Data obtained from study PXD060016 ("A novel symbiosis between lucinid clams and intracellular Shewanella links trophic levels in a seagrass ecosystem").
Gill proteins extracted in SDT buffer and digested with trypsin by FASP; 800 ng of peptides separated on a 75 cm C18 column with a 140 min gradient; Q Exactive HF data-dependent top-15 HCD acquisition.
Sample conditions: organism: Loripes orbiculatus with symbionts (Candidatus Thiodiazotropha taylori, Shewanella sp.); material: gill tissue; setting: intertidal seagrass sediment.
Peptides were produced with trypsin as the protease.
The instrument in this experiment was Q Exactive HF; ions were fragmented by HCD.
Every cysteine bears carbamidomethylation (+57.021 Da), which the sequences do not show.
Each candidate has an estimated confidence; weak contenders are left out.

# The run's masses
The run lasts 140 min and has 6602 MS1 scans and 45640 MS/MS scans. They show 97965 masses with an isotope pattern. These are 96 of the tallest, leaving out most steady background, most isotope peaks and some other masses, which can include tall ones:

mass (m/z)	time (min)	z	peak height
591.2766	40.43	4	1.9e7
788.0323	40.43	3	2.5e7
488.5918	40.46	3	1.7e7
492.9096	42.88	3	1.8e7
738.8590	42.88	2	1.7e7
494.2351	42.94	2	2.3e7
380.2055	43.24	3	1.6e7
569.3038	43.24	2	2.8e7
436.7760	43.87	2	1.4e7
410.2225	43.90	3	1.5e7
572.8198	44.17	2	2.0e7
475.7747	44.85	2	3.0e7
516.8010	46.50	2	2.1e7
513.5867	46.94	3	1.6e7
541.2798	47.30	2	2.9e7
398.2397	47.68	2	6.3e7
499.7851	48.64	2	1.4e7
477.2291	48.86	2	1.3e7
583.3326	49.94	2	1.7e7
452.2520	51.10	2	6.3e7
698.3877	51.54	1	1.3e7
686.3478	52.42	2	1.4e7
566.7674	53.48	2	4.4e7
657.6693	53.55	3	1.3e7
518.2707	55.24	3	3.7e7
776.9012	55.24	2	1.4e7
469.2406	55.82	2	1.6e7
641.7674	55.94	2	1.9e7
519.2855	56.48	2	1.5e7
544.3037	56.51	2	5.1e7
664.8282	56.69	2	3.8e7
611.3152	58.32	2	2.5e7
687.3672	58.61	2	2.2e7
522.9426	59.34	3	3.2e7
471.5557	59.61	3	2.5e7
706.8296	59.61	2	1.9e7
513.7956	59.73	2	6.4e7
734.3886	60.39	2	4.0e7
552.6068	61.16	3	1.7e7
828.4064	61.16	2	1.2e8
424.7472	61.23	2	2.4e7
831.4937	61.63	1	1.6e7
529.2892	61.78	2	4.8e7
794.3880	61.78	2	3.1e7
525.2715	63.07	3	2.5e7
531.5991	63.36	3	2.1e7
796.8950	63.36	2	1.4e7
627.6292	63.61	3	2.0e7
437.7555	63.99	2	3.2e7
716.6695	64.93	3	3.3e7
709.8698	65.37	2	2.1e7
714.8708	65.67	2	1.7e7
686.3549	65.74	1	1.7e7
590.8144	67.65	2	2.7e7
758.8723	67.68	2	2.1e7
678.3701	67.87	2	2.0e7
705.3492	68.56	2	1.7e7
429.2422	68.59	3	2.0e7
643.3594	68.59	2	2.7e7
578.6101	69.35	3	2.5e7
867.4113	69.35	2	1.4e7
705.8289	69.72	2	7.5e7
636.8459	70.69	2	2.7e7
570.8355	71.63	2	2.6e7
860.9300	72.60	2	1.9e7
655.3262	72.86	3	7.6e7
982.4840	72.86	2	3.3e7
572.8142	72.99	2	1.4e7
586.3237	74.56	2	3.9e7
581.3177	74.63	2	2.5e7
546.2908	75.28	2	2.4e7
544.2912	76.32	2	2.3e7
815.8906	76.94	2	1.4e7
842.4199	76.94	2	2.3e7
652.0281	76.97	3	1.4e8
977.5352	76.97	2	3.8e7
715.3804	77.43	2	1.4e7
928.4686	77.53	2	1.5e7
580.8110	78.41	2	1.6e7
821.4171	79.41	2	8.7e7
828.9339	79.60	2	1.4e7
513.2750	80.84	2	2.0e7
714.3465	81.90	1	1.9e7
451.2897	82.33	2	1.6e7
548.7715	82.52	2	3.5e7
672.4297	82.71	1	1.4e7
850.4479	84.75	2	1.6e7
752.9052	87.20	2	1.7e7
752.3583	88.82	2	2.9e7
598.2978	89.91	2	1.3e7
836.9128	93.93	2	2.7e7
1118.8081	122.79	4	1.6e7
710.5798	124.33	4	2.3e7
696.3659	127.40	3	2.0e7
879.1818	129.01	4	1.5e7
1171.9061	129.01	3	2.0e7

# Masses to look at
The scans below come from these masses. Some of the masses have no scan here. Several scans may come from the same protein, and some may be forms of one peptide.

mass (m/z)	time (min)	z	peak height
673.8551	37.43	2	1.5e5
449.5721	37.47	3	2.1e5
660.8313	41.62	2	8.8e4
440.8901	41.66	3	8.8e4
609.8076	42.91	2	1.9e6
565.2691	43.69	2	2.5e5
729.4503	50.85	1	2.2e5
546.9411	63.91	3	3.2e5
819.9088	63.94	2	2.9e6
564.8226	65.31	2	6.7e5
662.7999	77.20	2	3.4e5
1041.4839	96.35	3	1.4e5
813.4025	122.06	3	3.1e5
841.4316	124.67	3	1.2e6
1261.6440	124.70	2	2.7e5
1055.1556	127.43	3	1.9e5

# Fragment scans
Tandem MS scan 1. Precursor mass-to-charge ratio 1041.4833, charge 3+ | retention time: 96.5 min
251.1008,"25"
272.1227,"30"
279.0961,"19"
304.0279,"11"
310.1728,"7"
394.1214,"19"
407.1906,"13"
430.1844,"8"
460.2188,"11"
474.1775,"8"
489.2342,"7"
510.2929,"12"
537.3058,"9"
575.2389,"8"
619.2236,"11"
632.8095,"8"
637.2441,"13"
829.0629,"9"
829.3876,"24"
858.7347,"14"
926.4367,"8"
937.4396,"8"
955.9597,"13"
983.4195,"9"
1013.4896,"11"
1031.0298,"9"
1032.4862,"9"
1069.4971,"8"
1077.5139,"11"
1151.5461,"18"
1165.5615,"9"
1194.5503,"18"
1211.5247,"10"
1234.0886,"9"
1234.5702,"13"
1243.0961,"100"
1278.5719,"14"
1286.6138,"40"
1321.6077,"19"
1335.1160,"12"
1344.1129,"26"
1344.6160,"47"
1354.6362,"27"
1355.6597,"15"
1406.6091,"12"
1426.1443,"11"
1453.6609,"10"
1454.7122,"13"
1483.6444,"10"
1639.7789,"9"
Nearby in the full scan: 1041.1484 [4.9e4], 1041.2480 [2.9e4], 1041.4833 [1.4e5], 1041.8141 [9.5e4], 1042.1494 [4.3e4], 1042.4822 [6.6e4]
Peak annotations: y(2) at 310.1728; y(4) at 510.2929; y(8) at 926.4367; y(12) at 1354.6362; y(14) at 1639.7789; y(17)++ at 955.9597; y(18)++ at 1013.4896; y(19)++ at 1077.5139; y(21)++ at 1194.5503; y(22)++ at 1243.0961; y(23)++ at 1286.6138; y(24)++ at 1344.1129; b(3) at 272.1227; b(6) at 637.2441; b(26)++ at 1406.6091; y(10)-H2O at 1151.5461; y(22)-H2O++ at 1234.0886; y(22)-NH3++ at 1234.5702; y(24)-H2O++ at 1335.1160; b(6)-H2O at 619.2236; b(19)-NH3++ at 1032.4862; DY-CO internal at 251.1008; DY internal at 279.0961; DYD internal at 394.1214; PSFQD internal at 575.2389; y(24)++ isotope at 1344.6160
Proposed peptide: GVDYDSPSFQDSALWVANKDVSDDTVYK via the M+1 peak [0.90]
From: TAXI family TRAP transporter solute-binding subunit (JAZ07_09005, A0A9E4KCM9, Candidatus Thiodiazotropha)

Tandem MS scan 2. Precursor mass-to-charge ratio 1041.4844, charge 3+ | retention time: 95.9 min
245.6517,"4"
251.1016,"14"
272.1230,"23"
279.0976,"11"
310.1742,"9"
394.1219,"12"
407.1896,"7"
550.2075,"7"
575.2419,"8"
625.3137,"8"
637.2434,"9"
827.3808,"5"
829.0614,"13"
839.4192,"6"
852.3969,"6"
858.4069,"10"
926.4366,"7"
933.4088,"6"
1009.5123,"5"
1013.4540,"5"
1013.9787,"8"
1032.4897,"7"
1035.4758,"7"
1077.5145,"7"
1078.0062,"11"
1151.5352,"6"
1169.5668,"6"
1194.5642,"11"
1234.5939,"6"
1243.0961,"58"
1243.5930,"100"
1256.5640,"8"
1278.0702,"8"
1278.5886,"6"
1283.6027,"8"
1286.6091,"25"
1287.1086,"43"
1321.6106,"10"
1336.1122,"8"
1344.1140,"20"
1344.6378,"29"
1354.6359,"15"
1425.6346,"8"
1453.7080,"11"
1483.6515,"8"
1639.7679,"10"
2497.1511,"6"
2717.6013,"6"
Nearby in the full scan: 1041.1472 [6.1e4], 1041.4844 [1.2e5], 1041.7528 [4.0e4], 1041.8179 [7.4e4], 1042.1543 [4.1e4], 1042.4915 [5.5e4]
Peak annotations: y(2) at 310.1742; y(5) at 625.3137; y(7) at 827.3808; y(8) at 926.4366; y(10) at 1169.5668; y(11) at 1283.6027; y(12) at 1354.6359; y(13) at 1453.7080; y(14) at 1639.7679; y(19)++ at 1077.5145; y(21)++ at 1194.5642; y(22)++ at 1243.0961; y(23)++ at 1286.6091; y(24)++ at 1344.1140; y(25)++ at 1425.6346; b(3) at 272.1230; b(5) at 550.2075; b(6) at 637.2434; y(10)-H2O at 1151.5352; y(22)-NH3++ at 1234.5939; y(23)-NH3++ at 1278.0702; precursor-NH3+++ at 1035.4758; DY-CO internal at 251.1016; DY internal at 279.0976; DYD internal at 394.1219; PSFQD internal at 575.2419; y(22)++ isotope at 1243.5930; y(23)++ isotope at 1287.1086
Proposed peptide: GVDYDSPSFQDSALWVANKDVSDDTVYK via the M+1 peak [0.99]
From: TAXI family TRAP transporter solute-binding subunit (JAZ07_09005, A0A9E4KCM9, Candidatus Thiodiazotropha)

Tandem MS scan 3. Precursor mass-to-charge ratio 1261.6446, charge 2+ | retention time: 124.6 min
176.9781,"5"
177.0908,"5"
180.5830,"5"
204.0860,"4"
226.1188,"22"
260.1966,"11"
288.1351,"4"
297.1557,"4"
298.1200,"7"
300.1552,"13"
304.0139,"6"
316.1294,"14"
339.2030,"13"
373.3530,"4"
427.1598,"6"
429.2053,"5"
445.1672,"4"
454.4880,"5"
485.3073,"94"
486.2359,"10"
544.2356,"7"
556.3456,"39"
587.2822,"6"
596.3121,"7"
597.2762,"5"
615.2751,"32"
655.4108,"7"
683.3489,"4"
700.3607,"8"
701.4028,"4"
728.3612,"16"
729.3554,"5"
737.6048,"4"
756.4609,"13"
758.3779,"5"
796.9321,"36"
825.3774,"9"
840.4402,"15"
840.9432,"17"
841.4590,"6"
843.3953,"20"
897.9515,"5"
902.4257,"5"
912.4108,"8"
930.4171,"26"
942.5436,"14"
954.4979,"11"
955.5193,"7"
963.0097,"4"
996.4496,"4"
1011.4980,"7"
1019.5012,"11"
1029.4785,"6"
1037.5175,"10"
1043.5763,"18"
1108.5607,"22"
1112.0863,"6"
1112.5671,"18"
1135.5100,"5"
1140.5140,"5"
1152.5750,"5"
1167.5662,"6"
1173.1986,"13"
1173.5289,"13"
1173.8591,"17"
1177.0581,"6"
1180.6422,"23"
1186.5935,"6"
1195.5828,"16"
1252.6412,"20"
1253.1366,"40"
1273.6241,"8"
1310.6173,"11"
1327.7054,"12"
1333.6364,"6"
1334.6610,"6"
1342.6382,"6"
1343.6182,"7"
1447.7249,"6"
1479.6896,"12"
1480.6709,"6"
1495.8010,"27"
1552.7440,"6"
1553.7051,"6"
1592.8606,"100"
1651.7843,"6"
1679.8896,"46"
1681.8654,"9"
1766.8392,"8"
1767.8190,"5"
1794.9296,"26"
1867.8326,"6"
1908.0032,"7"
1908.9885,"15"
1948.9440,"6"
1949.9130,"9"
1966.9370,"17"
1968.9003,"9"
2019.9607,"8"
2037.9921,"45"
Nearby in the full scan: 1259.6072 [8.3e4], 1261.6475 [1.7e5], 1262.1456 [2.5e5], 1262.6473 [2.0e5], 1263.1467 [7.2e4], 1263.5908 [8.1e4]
Peak annotations: y(2) at 260.1966; y(4) at 485.3073; y(5) at 556.3456; y(6) at 655.4108; y(7) at 756.4609; y(8) at 942.5436; y(9) at 1043.5763; y(10) at 1180.6422; y(11) at 1327.7054; y(13) at 1495.8010; y(14) at 1592.8606; y(14)++ at 796.9321; y(15) at 1679.8896; y(15)++ at 840.4402; y(16) at 1794.9296; y(16)++ at 897.9515; y(17) at 1908.0032; y(17)++ at 954.4979; y(19)++ at 1112.0863; b(3) at 300.1552; b(4) at 486.2359; b(5) at 615.2751; b(6) at 728.3612; b(7) at 843.3953; b(8) at 930.4171; b(11) at 1195.5828; b(12) at 1342.6382; b(13) at 1479.6896; b(15) at 1766.8392; b(16) at 1867.8326; b(17) at 1966.9370; b(18) at 2037.9921; b(18)++ at 1019.5012; y(20)-H2O++ at 1167.5662; b(5)-H2O at 597.2762; b(7)-H2O at 825.3774; b(8)-H2O at 912.4108; b(17)-H2O at 1948.9440; b(18)-H2O at 2019.9607; a(5) at 587.2822; a(8) at 902.4257; precursor-H2O++ at 1252.6412; precursor-NH3++ at 1253.1366; PQ internal at 226.1188; TW internal at 288.1351; APQ internal at 297.1557; EW-H2O internal at 298.1200; EW internal at 316.1294; PQI internal at 339.2030; y(15)++ isotope at 840.9432
Proposed peptide: GLEWELDSPPAFHTWTVAPQIK [0.99]
From: Cytochrome c oxidase subunit 1 (ctaD, A0A9E4KAW6, Candidatus Thiodiazotropha)

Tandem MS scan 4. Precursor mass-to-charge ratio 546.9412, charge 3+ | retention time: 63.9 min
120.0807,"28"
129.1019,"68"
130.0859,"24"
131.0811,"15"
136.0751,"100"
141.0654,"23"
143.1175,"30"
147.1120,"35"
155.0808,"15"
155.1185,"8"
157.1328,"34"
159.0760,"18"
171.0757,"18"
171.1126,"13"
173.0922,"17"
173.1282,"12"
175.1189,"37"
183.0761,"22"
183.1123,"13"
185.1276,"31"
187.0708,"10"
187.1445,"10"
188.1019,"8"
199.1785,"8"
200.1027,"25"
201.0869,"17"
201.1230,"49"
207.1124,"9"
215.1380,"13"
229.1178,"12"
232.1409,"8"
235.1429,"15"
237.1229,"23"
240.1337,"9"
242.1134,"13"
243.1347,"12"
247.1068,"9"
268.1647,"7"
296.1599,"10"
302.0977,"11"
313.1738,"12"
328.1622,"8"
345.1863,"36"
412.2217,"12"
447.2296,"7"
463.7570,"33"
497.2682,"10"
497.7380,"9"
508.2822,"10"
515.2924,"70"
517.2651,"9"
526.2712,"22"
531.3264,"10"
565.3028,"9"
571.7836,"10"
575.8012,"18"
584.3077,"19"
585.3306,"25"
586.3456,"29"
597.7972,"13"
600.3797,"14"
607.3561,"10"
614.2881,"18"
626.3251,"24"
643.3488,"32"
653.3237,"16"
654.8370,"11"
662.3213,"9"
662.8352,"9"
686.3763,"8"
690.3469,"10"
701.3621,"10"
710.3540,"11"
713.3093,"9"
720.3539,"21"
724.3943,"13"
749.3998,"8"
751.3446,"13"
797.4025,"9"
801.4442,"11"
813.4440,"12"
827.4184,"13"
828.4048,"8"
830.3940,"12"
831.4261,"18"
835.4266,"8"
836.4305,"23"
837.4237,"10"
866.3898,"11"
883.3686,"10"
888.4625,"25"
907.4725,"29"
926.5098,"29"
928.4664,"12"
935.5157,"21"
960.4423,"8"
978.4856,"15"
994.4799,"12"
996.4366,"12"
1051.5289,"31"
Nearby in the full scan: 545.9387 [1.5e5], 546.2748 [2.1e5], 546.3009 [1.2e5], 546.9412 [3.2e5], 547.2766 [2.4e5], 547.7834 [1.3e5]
Peak annotations: y(1) at 175.1189; y(2) at 232.1409; y(4) at 508.2822; y(5) at 607.3561; y(7) at 801.4442; y(8) at 888.4625; y(9) at 1051.5289; y(9)++ at 526.2712; y(10)++ at 575.8012; y(11)++ at 626.3251; y(12)++ at 654.8370; y(13)++ at 720.3539; b(2) at 200.1027; b(7) at 751.3446; y(9)-H2O++ at 517.2651; b(2)-NH3 at 183.0761; imm. Y at 136.0751
Proposed peptide: AQMGTVYSGHVYLGR [0.99]
From: TAXI family TRAP transporter solute-binding subunit (JAZ07_09005, A0A9E4KCM9, Candidatus Thiodiazotropha)

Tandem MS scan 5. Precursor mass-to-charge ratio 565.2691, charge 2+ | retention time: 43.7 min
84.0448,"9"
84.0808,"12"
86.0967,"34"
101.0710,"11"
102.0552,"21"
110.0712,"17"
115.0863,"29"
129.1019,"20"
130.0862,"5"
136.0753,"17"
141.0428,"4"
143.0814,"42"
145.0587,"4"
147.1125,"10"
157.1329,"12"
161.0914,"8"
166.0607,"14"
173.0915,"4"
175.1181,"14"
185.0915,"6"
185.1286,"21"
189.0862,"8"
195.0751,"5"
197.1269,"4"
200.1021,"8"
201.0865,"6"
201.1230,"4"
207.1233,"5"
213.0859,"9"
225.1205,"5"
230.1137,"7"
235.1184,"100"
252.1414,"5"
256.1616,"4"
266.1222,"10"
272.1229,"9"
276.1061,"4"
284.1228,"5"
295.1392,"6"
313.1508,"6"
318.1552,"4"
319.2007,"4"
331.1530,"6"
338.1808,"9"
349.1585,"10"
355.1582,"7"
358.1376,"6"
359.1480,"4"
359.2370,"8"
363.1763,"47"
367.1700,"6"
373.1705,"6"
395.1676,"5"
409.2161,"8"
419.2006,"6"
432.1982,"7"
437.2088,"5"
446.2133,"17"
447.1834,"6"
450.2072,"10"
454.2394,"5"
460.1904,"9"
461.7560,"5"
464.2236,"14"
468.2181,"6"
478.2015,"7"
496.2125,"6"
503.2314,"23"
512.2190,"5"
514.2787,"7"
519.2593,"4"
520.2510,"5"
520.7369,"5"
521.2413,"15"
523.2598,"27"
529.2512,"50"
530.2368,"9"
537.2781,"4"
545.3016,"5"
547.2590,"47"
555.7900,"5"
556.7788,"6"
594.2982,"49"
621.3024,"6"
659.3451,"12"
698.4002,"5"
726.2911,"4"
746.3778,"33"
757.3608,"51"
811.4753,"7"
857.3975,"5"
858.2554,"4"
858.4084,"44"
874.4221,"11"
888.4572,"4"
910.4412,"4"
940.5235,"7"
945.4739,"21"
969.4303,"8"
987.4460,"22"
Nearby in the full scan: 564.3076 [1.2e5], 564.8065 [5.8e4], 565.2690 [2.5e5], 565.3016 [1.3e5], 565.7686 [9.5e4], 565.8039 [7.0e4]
Peak annotations: y(1) at 175.1181; y(2) at 338.1808; y(3) at 409.2161; y(4) at 523.2598; y(5) at 594.2982; y(6) at 757.3608; y(7) at 858.4084; y(8) at 987.4460; b(2) at 143.0814; b(3) at 272.1229; b(4) at 373.1705; y(8)-H2O at 969.4303; y(9)-H2O++ at 520.7369; b(4)-H2O at 355.1582; a(2) at 115.0863; imm. E-H2O at 84.0448; imm. E at 102.0552; imm. Y at 136.0753
Proposed peptide: AAETYANAYR [0.99]
From: Protein HflC (hflC, A0A9E4N2T2, Candidatus Thiodiazotropha)

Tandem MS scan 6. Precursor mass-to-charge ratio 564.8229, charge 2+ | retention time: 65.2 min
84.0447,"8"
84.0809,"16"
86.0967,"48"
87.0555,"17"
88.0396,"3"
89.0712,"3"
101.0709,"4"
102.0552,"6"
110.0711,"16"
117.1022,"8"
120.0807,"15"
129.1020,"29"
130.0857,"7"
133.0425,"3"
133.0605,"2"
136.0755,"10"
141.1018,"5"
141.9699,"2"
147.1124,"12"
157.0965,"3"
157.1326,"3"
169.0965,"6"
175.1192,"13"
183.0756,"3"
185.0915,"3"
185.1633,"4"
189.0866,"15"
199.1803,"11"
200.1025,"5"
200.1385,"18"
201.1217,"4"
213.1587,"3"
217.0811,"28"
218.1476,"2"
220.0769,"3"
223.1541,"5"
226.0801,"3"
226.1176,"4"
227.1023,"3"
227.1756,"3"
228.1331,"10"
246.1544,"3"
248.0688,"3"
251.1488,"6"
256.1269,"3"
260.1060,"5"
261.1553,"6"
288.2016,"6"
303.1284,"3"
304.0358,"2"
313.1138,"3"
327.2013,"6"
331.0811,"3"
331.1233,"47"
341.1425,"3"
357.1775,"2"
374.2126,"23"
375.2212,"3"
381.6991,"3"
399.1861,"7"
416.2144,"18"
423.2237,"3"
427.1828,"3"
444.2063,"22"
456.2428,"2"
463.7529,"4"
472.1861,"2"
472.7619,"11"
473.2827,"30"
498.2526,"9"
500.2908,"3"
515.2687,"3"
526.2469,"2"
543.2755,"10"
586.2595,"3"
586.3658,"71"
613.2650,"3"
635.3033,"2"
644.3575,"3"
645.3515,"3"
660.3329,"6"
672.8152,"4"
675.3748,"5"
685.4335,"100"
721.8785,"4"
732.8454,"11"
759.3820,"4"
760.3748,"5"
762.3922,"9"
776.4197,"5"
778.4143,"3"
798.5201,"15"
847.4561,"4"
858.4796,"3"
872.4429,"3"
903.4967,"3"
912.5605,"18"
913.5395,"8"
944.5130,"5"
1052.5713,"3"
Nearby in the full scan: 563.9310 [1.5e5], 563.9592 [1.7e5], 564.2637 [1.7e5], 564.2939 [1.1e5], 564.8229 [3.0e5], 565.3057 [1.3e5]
Peak annotations: y(1) at 175.1192; y(2) at 246.1544; y(4) at 374.2126; y(5) at 473.2827; y(6) at 586.3658; y(7) at 685.4335; y(8) at 798.5201; y(9) at 912.5605; b(2) at 217.0811; b(3) at 331.1233; b(4) at 444.2063; b(5) at 543.2755; b(3)-H2O at 313.1138; b(4)-NH3 at 427.1828; b(5)-NH3 at 526.2469; a(2) at 189.0866; a(3) at 303.1284; a(4) at 416.2144; VG-CO internal at 129.1020; VG internal at 157.0965; IV-CO internal at 185.1633; GAA internal at 200.1025; NI-CO internal at 200.1385; IV internal at 213.1587; NI internal at 228.1331; NIV internal at 327.2013; ENI internal at 357.1775; ENIV internal at 456.2428; imm. E-H2O at 84.0447; imm. L/I at 86.0967; imm. N at 87.0555; imm. E at 102.0552
Proposed peptide: SENIVIVGAAR [0.99]
From: Acetyl-CoA C-acetyltransferase (JAY77_21030, A0A9E4NWN5, Candidatus Thiodiazotropha)

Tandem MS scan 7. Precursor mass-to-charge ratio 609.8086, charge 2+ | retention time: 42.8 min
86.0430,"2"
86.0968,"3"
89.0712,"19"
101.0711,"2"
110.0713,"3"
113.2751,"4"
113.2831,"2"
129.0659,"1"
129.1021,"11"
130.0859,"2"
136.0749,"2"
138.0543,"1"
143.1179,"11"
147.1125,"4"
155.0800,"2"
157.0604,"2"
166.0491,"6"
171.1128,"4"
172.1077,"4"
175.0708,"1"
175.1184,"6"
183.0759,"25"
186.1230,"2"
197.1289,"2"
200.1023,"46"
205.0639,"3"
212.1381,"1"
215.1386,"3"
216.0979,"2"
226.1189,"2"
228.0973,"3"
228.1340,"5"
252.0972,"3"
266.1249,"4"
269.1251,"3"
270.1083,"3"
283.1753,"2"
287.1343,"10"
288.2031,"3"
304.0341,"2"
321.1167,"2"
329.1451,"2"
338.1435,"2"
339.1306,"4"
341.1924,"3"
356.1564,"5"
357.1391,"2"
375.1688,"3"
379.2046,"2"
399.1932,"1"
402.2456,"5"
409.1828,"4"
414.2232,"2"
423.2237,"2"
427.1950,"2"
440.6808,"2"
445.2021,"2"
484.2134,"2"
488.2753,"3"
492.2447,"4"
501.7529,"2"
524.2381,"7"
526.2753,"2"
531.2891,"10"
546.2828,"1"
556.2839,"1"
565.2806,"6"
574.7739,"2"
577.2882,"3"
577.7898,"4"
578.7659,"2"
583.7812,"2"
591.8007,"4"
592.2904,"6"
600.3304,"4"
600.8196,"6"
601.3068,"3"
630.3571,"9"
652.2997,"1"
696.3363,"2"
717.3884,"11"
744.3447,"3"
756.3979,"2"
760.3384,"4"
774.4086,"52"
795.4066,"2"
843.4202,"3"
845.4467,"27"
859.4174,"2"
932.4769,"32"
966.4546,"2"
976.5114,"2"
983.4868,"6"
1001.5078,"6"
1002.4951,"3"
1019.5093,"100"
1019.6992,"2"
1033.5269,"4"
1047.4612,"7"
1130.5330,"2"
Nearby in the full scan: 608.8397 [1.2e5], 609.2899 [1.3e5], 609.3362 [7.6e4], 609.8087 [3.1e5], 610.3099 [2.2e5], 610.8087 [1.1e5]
Peak annotations: y(1) at 175.1184; y(2) at 288.2031; y(3) at 402.2456; y(4) at 531.2891; y(5) at 630.3571; y(6) at 717.3884; y(7) at 774.4086; y(8) at 845.4467; y(8)++ at 423.2237; y(9) at 932.4769; y(10) at 1019.5093; b(2) at 200.1023; b(3) at 287.1343; b(5) at 445.2021; y(7)-H2O at 756.3979; y(8)-H2O++ at 414.2232; y(10)-H2O at 1001.5078; y(11)-NH3 at 1130.5330; y(11)-H2O++ at 565.2806; b(2)-NH3 at 183.0759; b(3)-H2O at 269.1251; b(3)-NH3 at 270.1083; b(4)-H2O at 356.1564; b(4)-NH3 at 357.1391; b(5)-H2O at 427.1950; b(6)-H2O at 484.2134; a(2) at 172.1077; AG internal at 129.0659; SS-H2O internal at 157.0604; SS internal at 175.0708; QS internal at 216.0979; NL internal at 228.1340; imm. L/I at 86.0968; imm. Q at 101.0711
Proposed peptide: AQSSAGSVENLR [0.99]
From: TAXI family TRAP transporter solute-binding subunit (JAZ07_09005, A0A9E4KCM9, Candidatus Thiodiazotropha)

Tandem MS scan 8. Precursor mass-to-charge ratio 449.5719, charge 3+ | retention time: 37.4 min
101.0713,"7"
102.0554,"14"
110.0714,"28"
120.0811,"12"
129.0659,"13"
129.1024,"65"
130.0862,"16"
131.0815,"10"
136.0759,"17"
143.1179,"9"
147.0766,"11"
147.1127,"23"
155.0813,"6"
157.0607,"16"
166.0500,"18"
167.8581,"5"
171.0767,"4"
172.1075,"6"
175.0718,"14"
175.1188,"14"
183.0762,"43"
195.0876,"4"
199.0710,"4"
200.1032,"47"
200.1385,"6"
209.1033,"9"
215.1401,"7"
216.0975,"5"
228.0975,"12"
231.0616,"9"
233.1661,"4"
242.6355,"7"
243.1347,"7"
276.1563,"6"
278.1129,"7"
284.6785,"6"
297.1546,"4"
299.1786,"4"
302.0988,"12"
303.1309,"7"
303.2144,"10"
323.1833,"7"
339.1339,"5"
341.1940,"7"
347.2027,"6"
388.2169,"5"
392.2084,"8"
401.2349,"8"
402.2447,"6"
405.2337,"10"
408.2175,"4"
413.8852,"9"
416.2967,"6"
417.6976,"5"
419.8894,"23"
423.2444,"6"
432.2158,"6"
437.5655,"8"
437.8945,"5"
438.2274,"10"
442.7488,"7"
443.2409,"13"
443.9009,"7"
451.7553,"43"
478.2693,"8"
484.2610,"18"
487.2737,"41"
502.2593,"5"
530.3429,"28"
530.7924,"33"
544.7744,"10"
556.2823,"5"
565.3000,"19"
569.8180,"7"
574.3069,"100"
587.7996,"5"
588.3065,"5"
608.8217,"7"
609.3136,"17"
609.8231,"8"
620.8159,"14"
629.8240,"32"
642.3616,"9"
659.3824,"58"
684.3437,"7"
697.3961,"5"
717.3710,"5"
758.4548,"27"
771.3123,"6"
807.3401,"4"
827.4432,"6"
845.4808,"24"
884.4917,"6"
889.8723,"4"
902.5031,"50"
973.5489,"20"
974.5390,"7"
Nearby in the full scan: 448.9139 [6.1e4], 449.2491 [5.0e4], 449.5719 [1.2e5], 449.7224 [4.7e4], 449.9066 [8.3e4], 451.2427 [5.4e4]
Relative to scan 7, the neutral mass is about 128.09 Da heavier. Recurring here: that scan's b(2). Shifted by that mass: scan 7's y(1) to 303.2144 (y(2) here), y(2) to 416.2967 (y(3) here), y(3) to 530.3429 (y(4) here), y(4) to 659.3824 (y(5) here), y(5) to 758.4548 (y(6) here).
Peak annotations: y(1) at 147.1127; y(2) at 303.2144; y(3) at 416.2967; y(4) at 530.3429; y(5) at 659.3824; y(6) at 758.4548; y(7) at 845.4808; y(7)++ at 423.2444; y(8) at 902.5031; y(8)++ at 451.7553; y(9) at 973.5489; y(9)++ at 487.2737; y(10)++ at 530.7924; y(11)++ at 574.3069; b(2) at 200.1032; y(1)-H2O at 129.1024; y(1)-NH3 at 130.0862; y(3)-NH3++ at 200.1385; y(5)-NH3 at 642.3616; y(8)-H2O at 884.4917; y(8)-H2O++ at 442.7488; y(8)-NH3++ at 443.2409; y(9)-H2O++ at 478.2693; y(11)-H2O++ at 565.3000; y(12)-NH3++ at 629.8240; b(2)-NH3 at 183.0762; a(2) at 172.1075; precursor-NH3+++ at 443.9009; AG internal at 129.0659; SS-CO internal at 147.0766; SS-H2O internal at 157.0607; SS internal at 175.0718; QS internal at 216.0975; QSS internal at 303.1309; imm. Q at 101.0713; imm. E at 102.0554
Proposed peptide: AQSSAGSVENLRK [0.99]
From: TAXI family TRAP transporter solute-binding subunit (JAZ07_09005, A0A9E4KCM9, Candidatus Thiodiazotropha)

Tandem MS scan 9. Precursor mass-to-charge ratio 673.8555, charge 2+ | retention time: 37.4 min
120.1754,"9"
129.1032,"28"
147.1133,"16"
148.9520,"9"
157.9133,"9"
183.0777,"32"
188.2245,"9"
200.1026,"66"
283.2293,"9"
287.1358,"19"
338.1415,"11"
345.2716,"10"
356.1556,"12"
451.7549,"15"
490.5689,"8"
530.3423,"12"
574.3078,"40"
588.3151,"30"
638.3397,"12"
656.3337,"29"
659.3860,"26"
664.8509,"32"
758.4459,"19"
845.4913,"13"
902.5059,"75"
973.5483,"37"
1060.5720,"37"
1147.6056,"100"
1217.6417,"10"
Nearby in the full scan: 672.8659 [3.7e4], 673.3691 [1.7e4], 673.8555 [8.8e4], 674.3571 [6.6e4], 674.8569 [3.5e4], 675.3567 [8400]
Same neutral mass as scan 8, in a different charge state and at about the same time. The peaks in common include that scan's y(4), y(5), y(6), y(7), y(8), y(8)++, y(9) and y(11)++.
Peak annotations: y(1) at 147.1133; y(4) at 530.3423; y(5) at 659.3860; y(6) at 758.4459; y(7) at 845.4913; y(8) at 902.5059; y(8)++ at 451.7549; y(9) at 973.5483; y(10) at 1060.5720; y(11) at 1147.6056; y(11)++ at 574.3078; y(12)++ at 638.3397; b(2) at 200.1026; b(3) at 287.1358; y(1)-H2O at 129.1032; b(2)-NH3 at 183.0777; b(4)-H2O at 356.1556; precursor-H2O++ at 664.8509
Proposed peptide: AQSSAGSVENLRK [0.99]
From: TAXI family TRAP transporter solute-binding subunit (JAZ07_09005, A0A9E4KCM9, Candidatus Thiodiazotropha)

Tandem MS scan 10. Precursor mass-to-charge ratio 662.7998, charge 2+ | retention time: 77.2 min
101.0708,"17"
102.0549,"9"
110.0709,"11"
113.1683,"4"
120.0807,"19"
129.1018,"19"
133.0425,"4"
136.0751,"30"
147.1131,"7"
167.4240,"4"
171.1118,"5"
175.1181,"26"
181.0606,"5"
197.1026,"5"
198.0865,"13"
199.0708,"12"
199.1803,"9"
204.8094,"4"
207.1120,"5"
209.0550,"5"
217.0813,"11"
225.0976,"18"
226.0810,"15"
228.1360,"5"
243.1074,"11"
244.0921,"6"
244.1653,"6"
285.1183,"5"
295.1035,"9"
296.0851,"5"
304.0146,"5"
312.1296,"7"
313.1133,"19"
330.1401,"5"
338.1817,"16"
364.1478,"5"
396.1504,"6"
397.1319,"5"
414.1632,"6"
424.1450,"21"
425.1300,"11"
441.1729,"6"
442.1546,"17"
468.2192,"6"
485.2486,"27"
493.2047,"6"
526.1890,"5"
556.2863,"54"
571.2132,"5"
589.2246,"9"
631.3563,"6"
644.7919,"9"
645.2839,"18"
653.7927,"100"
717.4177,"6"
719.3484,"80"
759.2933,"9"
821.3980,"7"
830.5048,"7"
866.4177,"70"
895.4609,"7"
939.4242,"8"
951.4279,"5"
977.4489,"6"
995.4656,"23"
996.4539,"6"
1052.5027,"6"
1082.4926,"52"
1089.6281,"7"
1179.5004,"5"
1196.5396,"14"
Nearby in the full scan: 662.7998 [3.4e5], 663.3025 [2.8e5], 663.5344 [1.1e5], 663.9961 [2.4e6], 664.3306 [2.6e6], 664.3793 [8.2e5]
Peak annotations: y(1) at 175.1181; y(2) at 338.1817; y(3) at 485.2486; y(4) at 556.2863; y(5) at 719.3484; y(6) at 866.4177; y(7) at 995.4656; y(8) at 1082.4926; y(9) at 1196.5396; b(2) at 243.1074; b(3) at 330.1401; y(3)-NH3 at 468.2192; y(7)-H2O at 977.4489; y(9)-NH3 at 1179.5004; b(2)-H2O at 225.0976; b(2)-NH3 at 226.0810; b(3)-H2O at 312.1296; b(3)-NH3 at 313.1133; b(4)-H2O at 441.1729; b(4)-NH3 at 442.1546; b(5)-NH3 at 589.2246; a(1) at 101.0708; precursor-H2O++ at 653.7927; SE-H2O internal at 199.0708; SE internal at 217.0813; SEF internal at 364.1478; imm. E at 102.0549; imm. F at 120.0807; imm. Y at 136.0751
Proposed peptide: QNSEFYAFYR [0.99]
From: Protein HflC (hflC, A0A9E4N2T2, Candidatus Thiodiazotropha)

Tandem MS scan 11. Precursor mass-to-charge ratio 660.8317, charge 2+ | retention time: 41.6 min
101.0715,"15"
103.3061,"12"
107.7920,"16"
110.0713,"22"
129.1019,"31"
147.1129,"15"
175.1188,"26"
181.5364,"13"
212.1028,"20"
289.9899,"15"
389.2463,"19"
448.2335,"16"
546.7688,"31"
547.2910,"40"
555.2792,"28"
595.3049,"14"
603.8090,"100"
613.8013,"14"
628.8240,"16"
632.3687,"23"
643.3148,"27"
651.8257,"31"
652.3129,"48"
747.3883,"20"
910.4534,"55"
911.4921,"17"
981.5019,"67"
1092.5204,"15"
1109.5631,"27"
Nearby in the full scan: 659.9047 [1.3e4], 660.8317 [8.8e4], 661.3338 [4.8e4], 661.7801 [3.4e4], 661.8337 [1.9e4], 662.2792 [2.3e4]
Peak annotations: y(1) at 175.1188; y(3) at 389.2463; y(5) at 632.3687; y(6) at 747.3883; y(7) at 910.4534; y(8) at 981.5019; y(9) at 1109.5631; y(9)++ at 555.2792; y(10)++ at 603.8090; b(2) at 212.1028; y(9)-NH3 at 1092.5204; y(9)-NH3++ at 546.7688; y(10)-NH3++ at 595.3049; precursor-H2O++ at 651.8257; precursor-NH3++ at 652.3129; imm. Q at 101.0715
Proposed peptide: NPQAYDKDLTR [0.99]
From: AAA family ATPase (JAZ07_19945, A0A9E4T8M9, Candidatus Thiodiazotropha)

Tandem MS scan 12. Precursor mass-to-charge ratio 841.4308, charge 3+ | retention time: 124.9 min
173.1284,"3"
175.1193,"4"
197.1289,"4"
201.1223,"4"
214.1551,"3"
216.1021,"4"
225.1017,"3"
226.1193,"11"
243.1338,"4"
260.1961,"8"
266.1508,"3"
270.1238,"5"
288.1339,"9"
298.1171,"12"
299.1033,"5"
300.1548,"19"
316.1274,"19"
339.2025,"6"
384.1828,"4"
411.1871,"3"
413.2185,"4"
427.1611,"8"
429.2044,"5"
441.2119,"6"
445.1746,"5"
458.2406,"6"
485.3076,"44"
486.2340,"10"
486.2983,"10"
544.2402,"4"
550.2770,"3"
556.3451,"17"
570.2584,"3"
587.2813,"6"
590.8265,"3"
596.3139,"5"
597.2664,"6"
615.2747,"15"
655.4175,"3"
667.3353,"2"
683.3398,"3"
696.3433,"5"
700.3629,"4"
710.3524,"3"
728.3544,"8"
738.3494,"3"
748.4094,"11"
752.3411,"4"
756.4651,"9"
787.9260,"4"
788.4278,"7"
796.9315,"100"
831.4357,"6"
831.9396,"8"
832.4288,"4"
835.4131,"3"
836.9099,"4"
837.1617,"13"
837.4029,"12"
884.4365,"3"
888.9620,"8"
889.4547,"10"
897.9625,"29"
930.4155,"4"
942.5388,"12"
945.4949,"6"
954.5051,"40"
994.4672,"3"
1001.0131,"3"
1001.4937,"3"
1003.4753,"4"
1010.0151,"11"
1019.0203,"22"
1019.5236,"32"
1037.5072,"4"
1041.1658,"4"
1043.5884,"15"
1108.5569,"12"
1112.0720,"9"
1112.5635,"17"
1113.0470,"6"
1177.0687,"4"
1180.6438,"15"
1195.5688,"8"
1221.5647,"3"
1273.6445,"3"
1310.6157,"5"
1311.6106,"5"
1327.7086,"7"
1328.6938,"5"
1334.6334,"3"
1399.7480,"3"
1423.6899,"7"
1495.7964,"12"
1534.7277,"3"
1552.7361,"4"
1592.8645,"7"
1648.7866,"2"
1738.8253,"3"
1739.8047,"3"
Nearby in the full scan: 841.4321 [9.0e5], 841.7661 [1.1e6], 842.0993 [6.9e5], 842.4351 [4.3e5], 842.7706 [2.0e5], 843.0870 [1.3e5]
The same neutral mass as scan 3, in a different charge state and at about the same time. The peaks in common include scan 3's y(10), y(11), y(13), y(14), y(14)++, y(16)++, y(17)++ and y(19)++.
Peak annotations: y(2) at 260.1961; y(4) at 485.3076; y(5) at 556.3451; y(6) at 655.4175; y(7) at 756.4651; y(8) at 942.5388; y(9) at 1043.5884; y(10) at 1180.6438; y(10)++ at 590.8265; y(11) at 1327.7086; y(13) at 1495.7964; y(13)++ at 748.4094; y(14) at 1592.8645; y(14)++ at 796.9315; y(16)++ at 897.9625; y(17)++ at 954.5051; y(18)++ at 1019.0203; y(19)++ at 1112.0720; b(3) at 300.1548; b(4) at 486.2340; b(5) at 615.2747; b(6) at 728.3544; b(8) at 930.4155; b(11) at 1195.5688; y(14)-H2O++ at 787.9260; y(14)-NH3++ at 788.4278; y(15)-H2O++ at 831.4357; y(15)-NH3++ at 831.9396; y(16)-H2O++ at 888.9620; y(16)-NH3++ at 889.4547; y(17)-H2O++ at 945.4949; y(18)-H2O++ at 1010.0151; b(5)-H2O at 597.2664; b(6)-H2O at 710.3524; a(4) at 458.2406; a(5) at 587.2813; a(6) at 700.3629; precursor-H2O+++ at 835.4131; TV-CO internal at 173.1284; TV internal at 201.1223; PQ internal at 226.1193; LE internal at 243.1338; PPA internal at 266.1508; TW-H2O internal at 270.1238; TW internal at 288.1339; EW-H2O internal at 298.1171; EW internal at 316.1274; PQI internal at 339.2025; PPAF internal at 413.2185; EWE-H2O internal at 427.1611; EWE internal at 445.1746; WELD internal at 544.2402; PPAFH internal at 550.2770; y(18)++ isotope at 1019.5236
Proposed peptide: GLEWELDSPPAFHTWTVAPQIK [0.99]
From: Cytochrome c oxidase subunit 1 (ctaD, A0A9E4KAW6, Candidatus Thiodiazotropha)

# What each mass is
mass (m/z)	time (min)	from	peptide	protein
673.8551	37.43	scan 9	AQSSAGSVENLRK	TAXI family TRAP transporter solute-binding subunit (A0A9E4KCM9)
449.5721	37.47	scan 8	AQSSAGSVENLRK	TAXI family TRAP transporter solute-binding subunit (A0A9E4KCM9)
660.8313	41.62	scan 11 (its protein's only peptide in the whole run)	NPQAYDKDLTR	AAA family ATPase (A0A9E4T8M9) (rests on one peptide)
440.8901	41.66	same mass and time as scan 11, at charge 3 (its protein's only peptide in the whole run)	NPQAYDKDLTR	AAA family ATPase (A0A9E4T8M9) (rests on one peptide)
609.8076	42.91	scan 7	AQSSAGSVENLR	TAXI family TRAP transporter solute-binding subunit (A0A9E4KCM9)
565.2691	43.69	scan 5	AAETYANAYR	hflC
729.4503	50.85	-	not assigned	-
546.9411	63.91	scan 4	AQMGTVYSGHVYLGR	TAXI family TRAP transporter solute-binding subunit (A0A9E4KCM9)
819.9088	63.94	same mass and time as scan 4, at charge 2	AQMGTVYSGHVYLGR	TAXI family TRAP transporter solute-binding subunit (A0A9E4KCM9)
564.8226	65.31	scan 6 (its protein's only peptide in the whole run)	SENIVIVGAAR	Acetyl-CoA C-acetyltransferase (A0A9E4NWN5) (rests on one peptide)
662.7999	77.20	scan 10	QNSEFYAFYR	hflC
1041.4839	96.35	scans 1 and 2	GVDYDSPSFQDSALWVANKDVSDDTVYK via the M+1 peak	TAXI family TRAP transporter solute-binding subunit (A0A9E4KCM9)
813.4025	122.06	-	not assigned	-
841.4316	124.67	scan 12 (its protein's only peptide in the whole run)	GLEWELDSPPAFHTWTVAPQIK	ctaD (rests on one peptide)
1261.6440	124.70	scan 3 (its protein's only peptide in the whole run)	GLEWELDSPPAFHTWTVAPQIK	ctaD (rests on one peptide)
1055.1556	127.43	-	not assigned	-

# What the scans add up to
- Scans 1, 2, 4, 7, 8 and 9: 4 peptides of TAXI family TRAP transporter solute-binding subunit (JAZ07_09005, A0A9E4KCM9, Candidatus Thiodiazotropha). These scans cover residues 46-58, 64-78 and 225-252 of its 303 residues.
- Scans 5 and 10: 2 peptides of Protein HflC (hflC, A0A9E4N2T2, Candidatus Thiodiazotropha). These scans cover residues 235-254 of its 288 residues.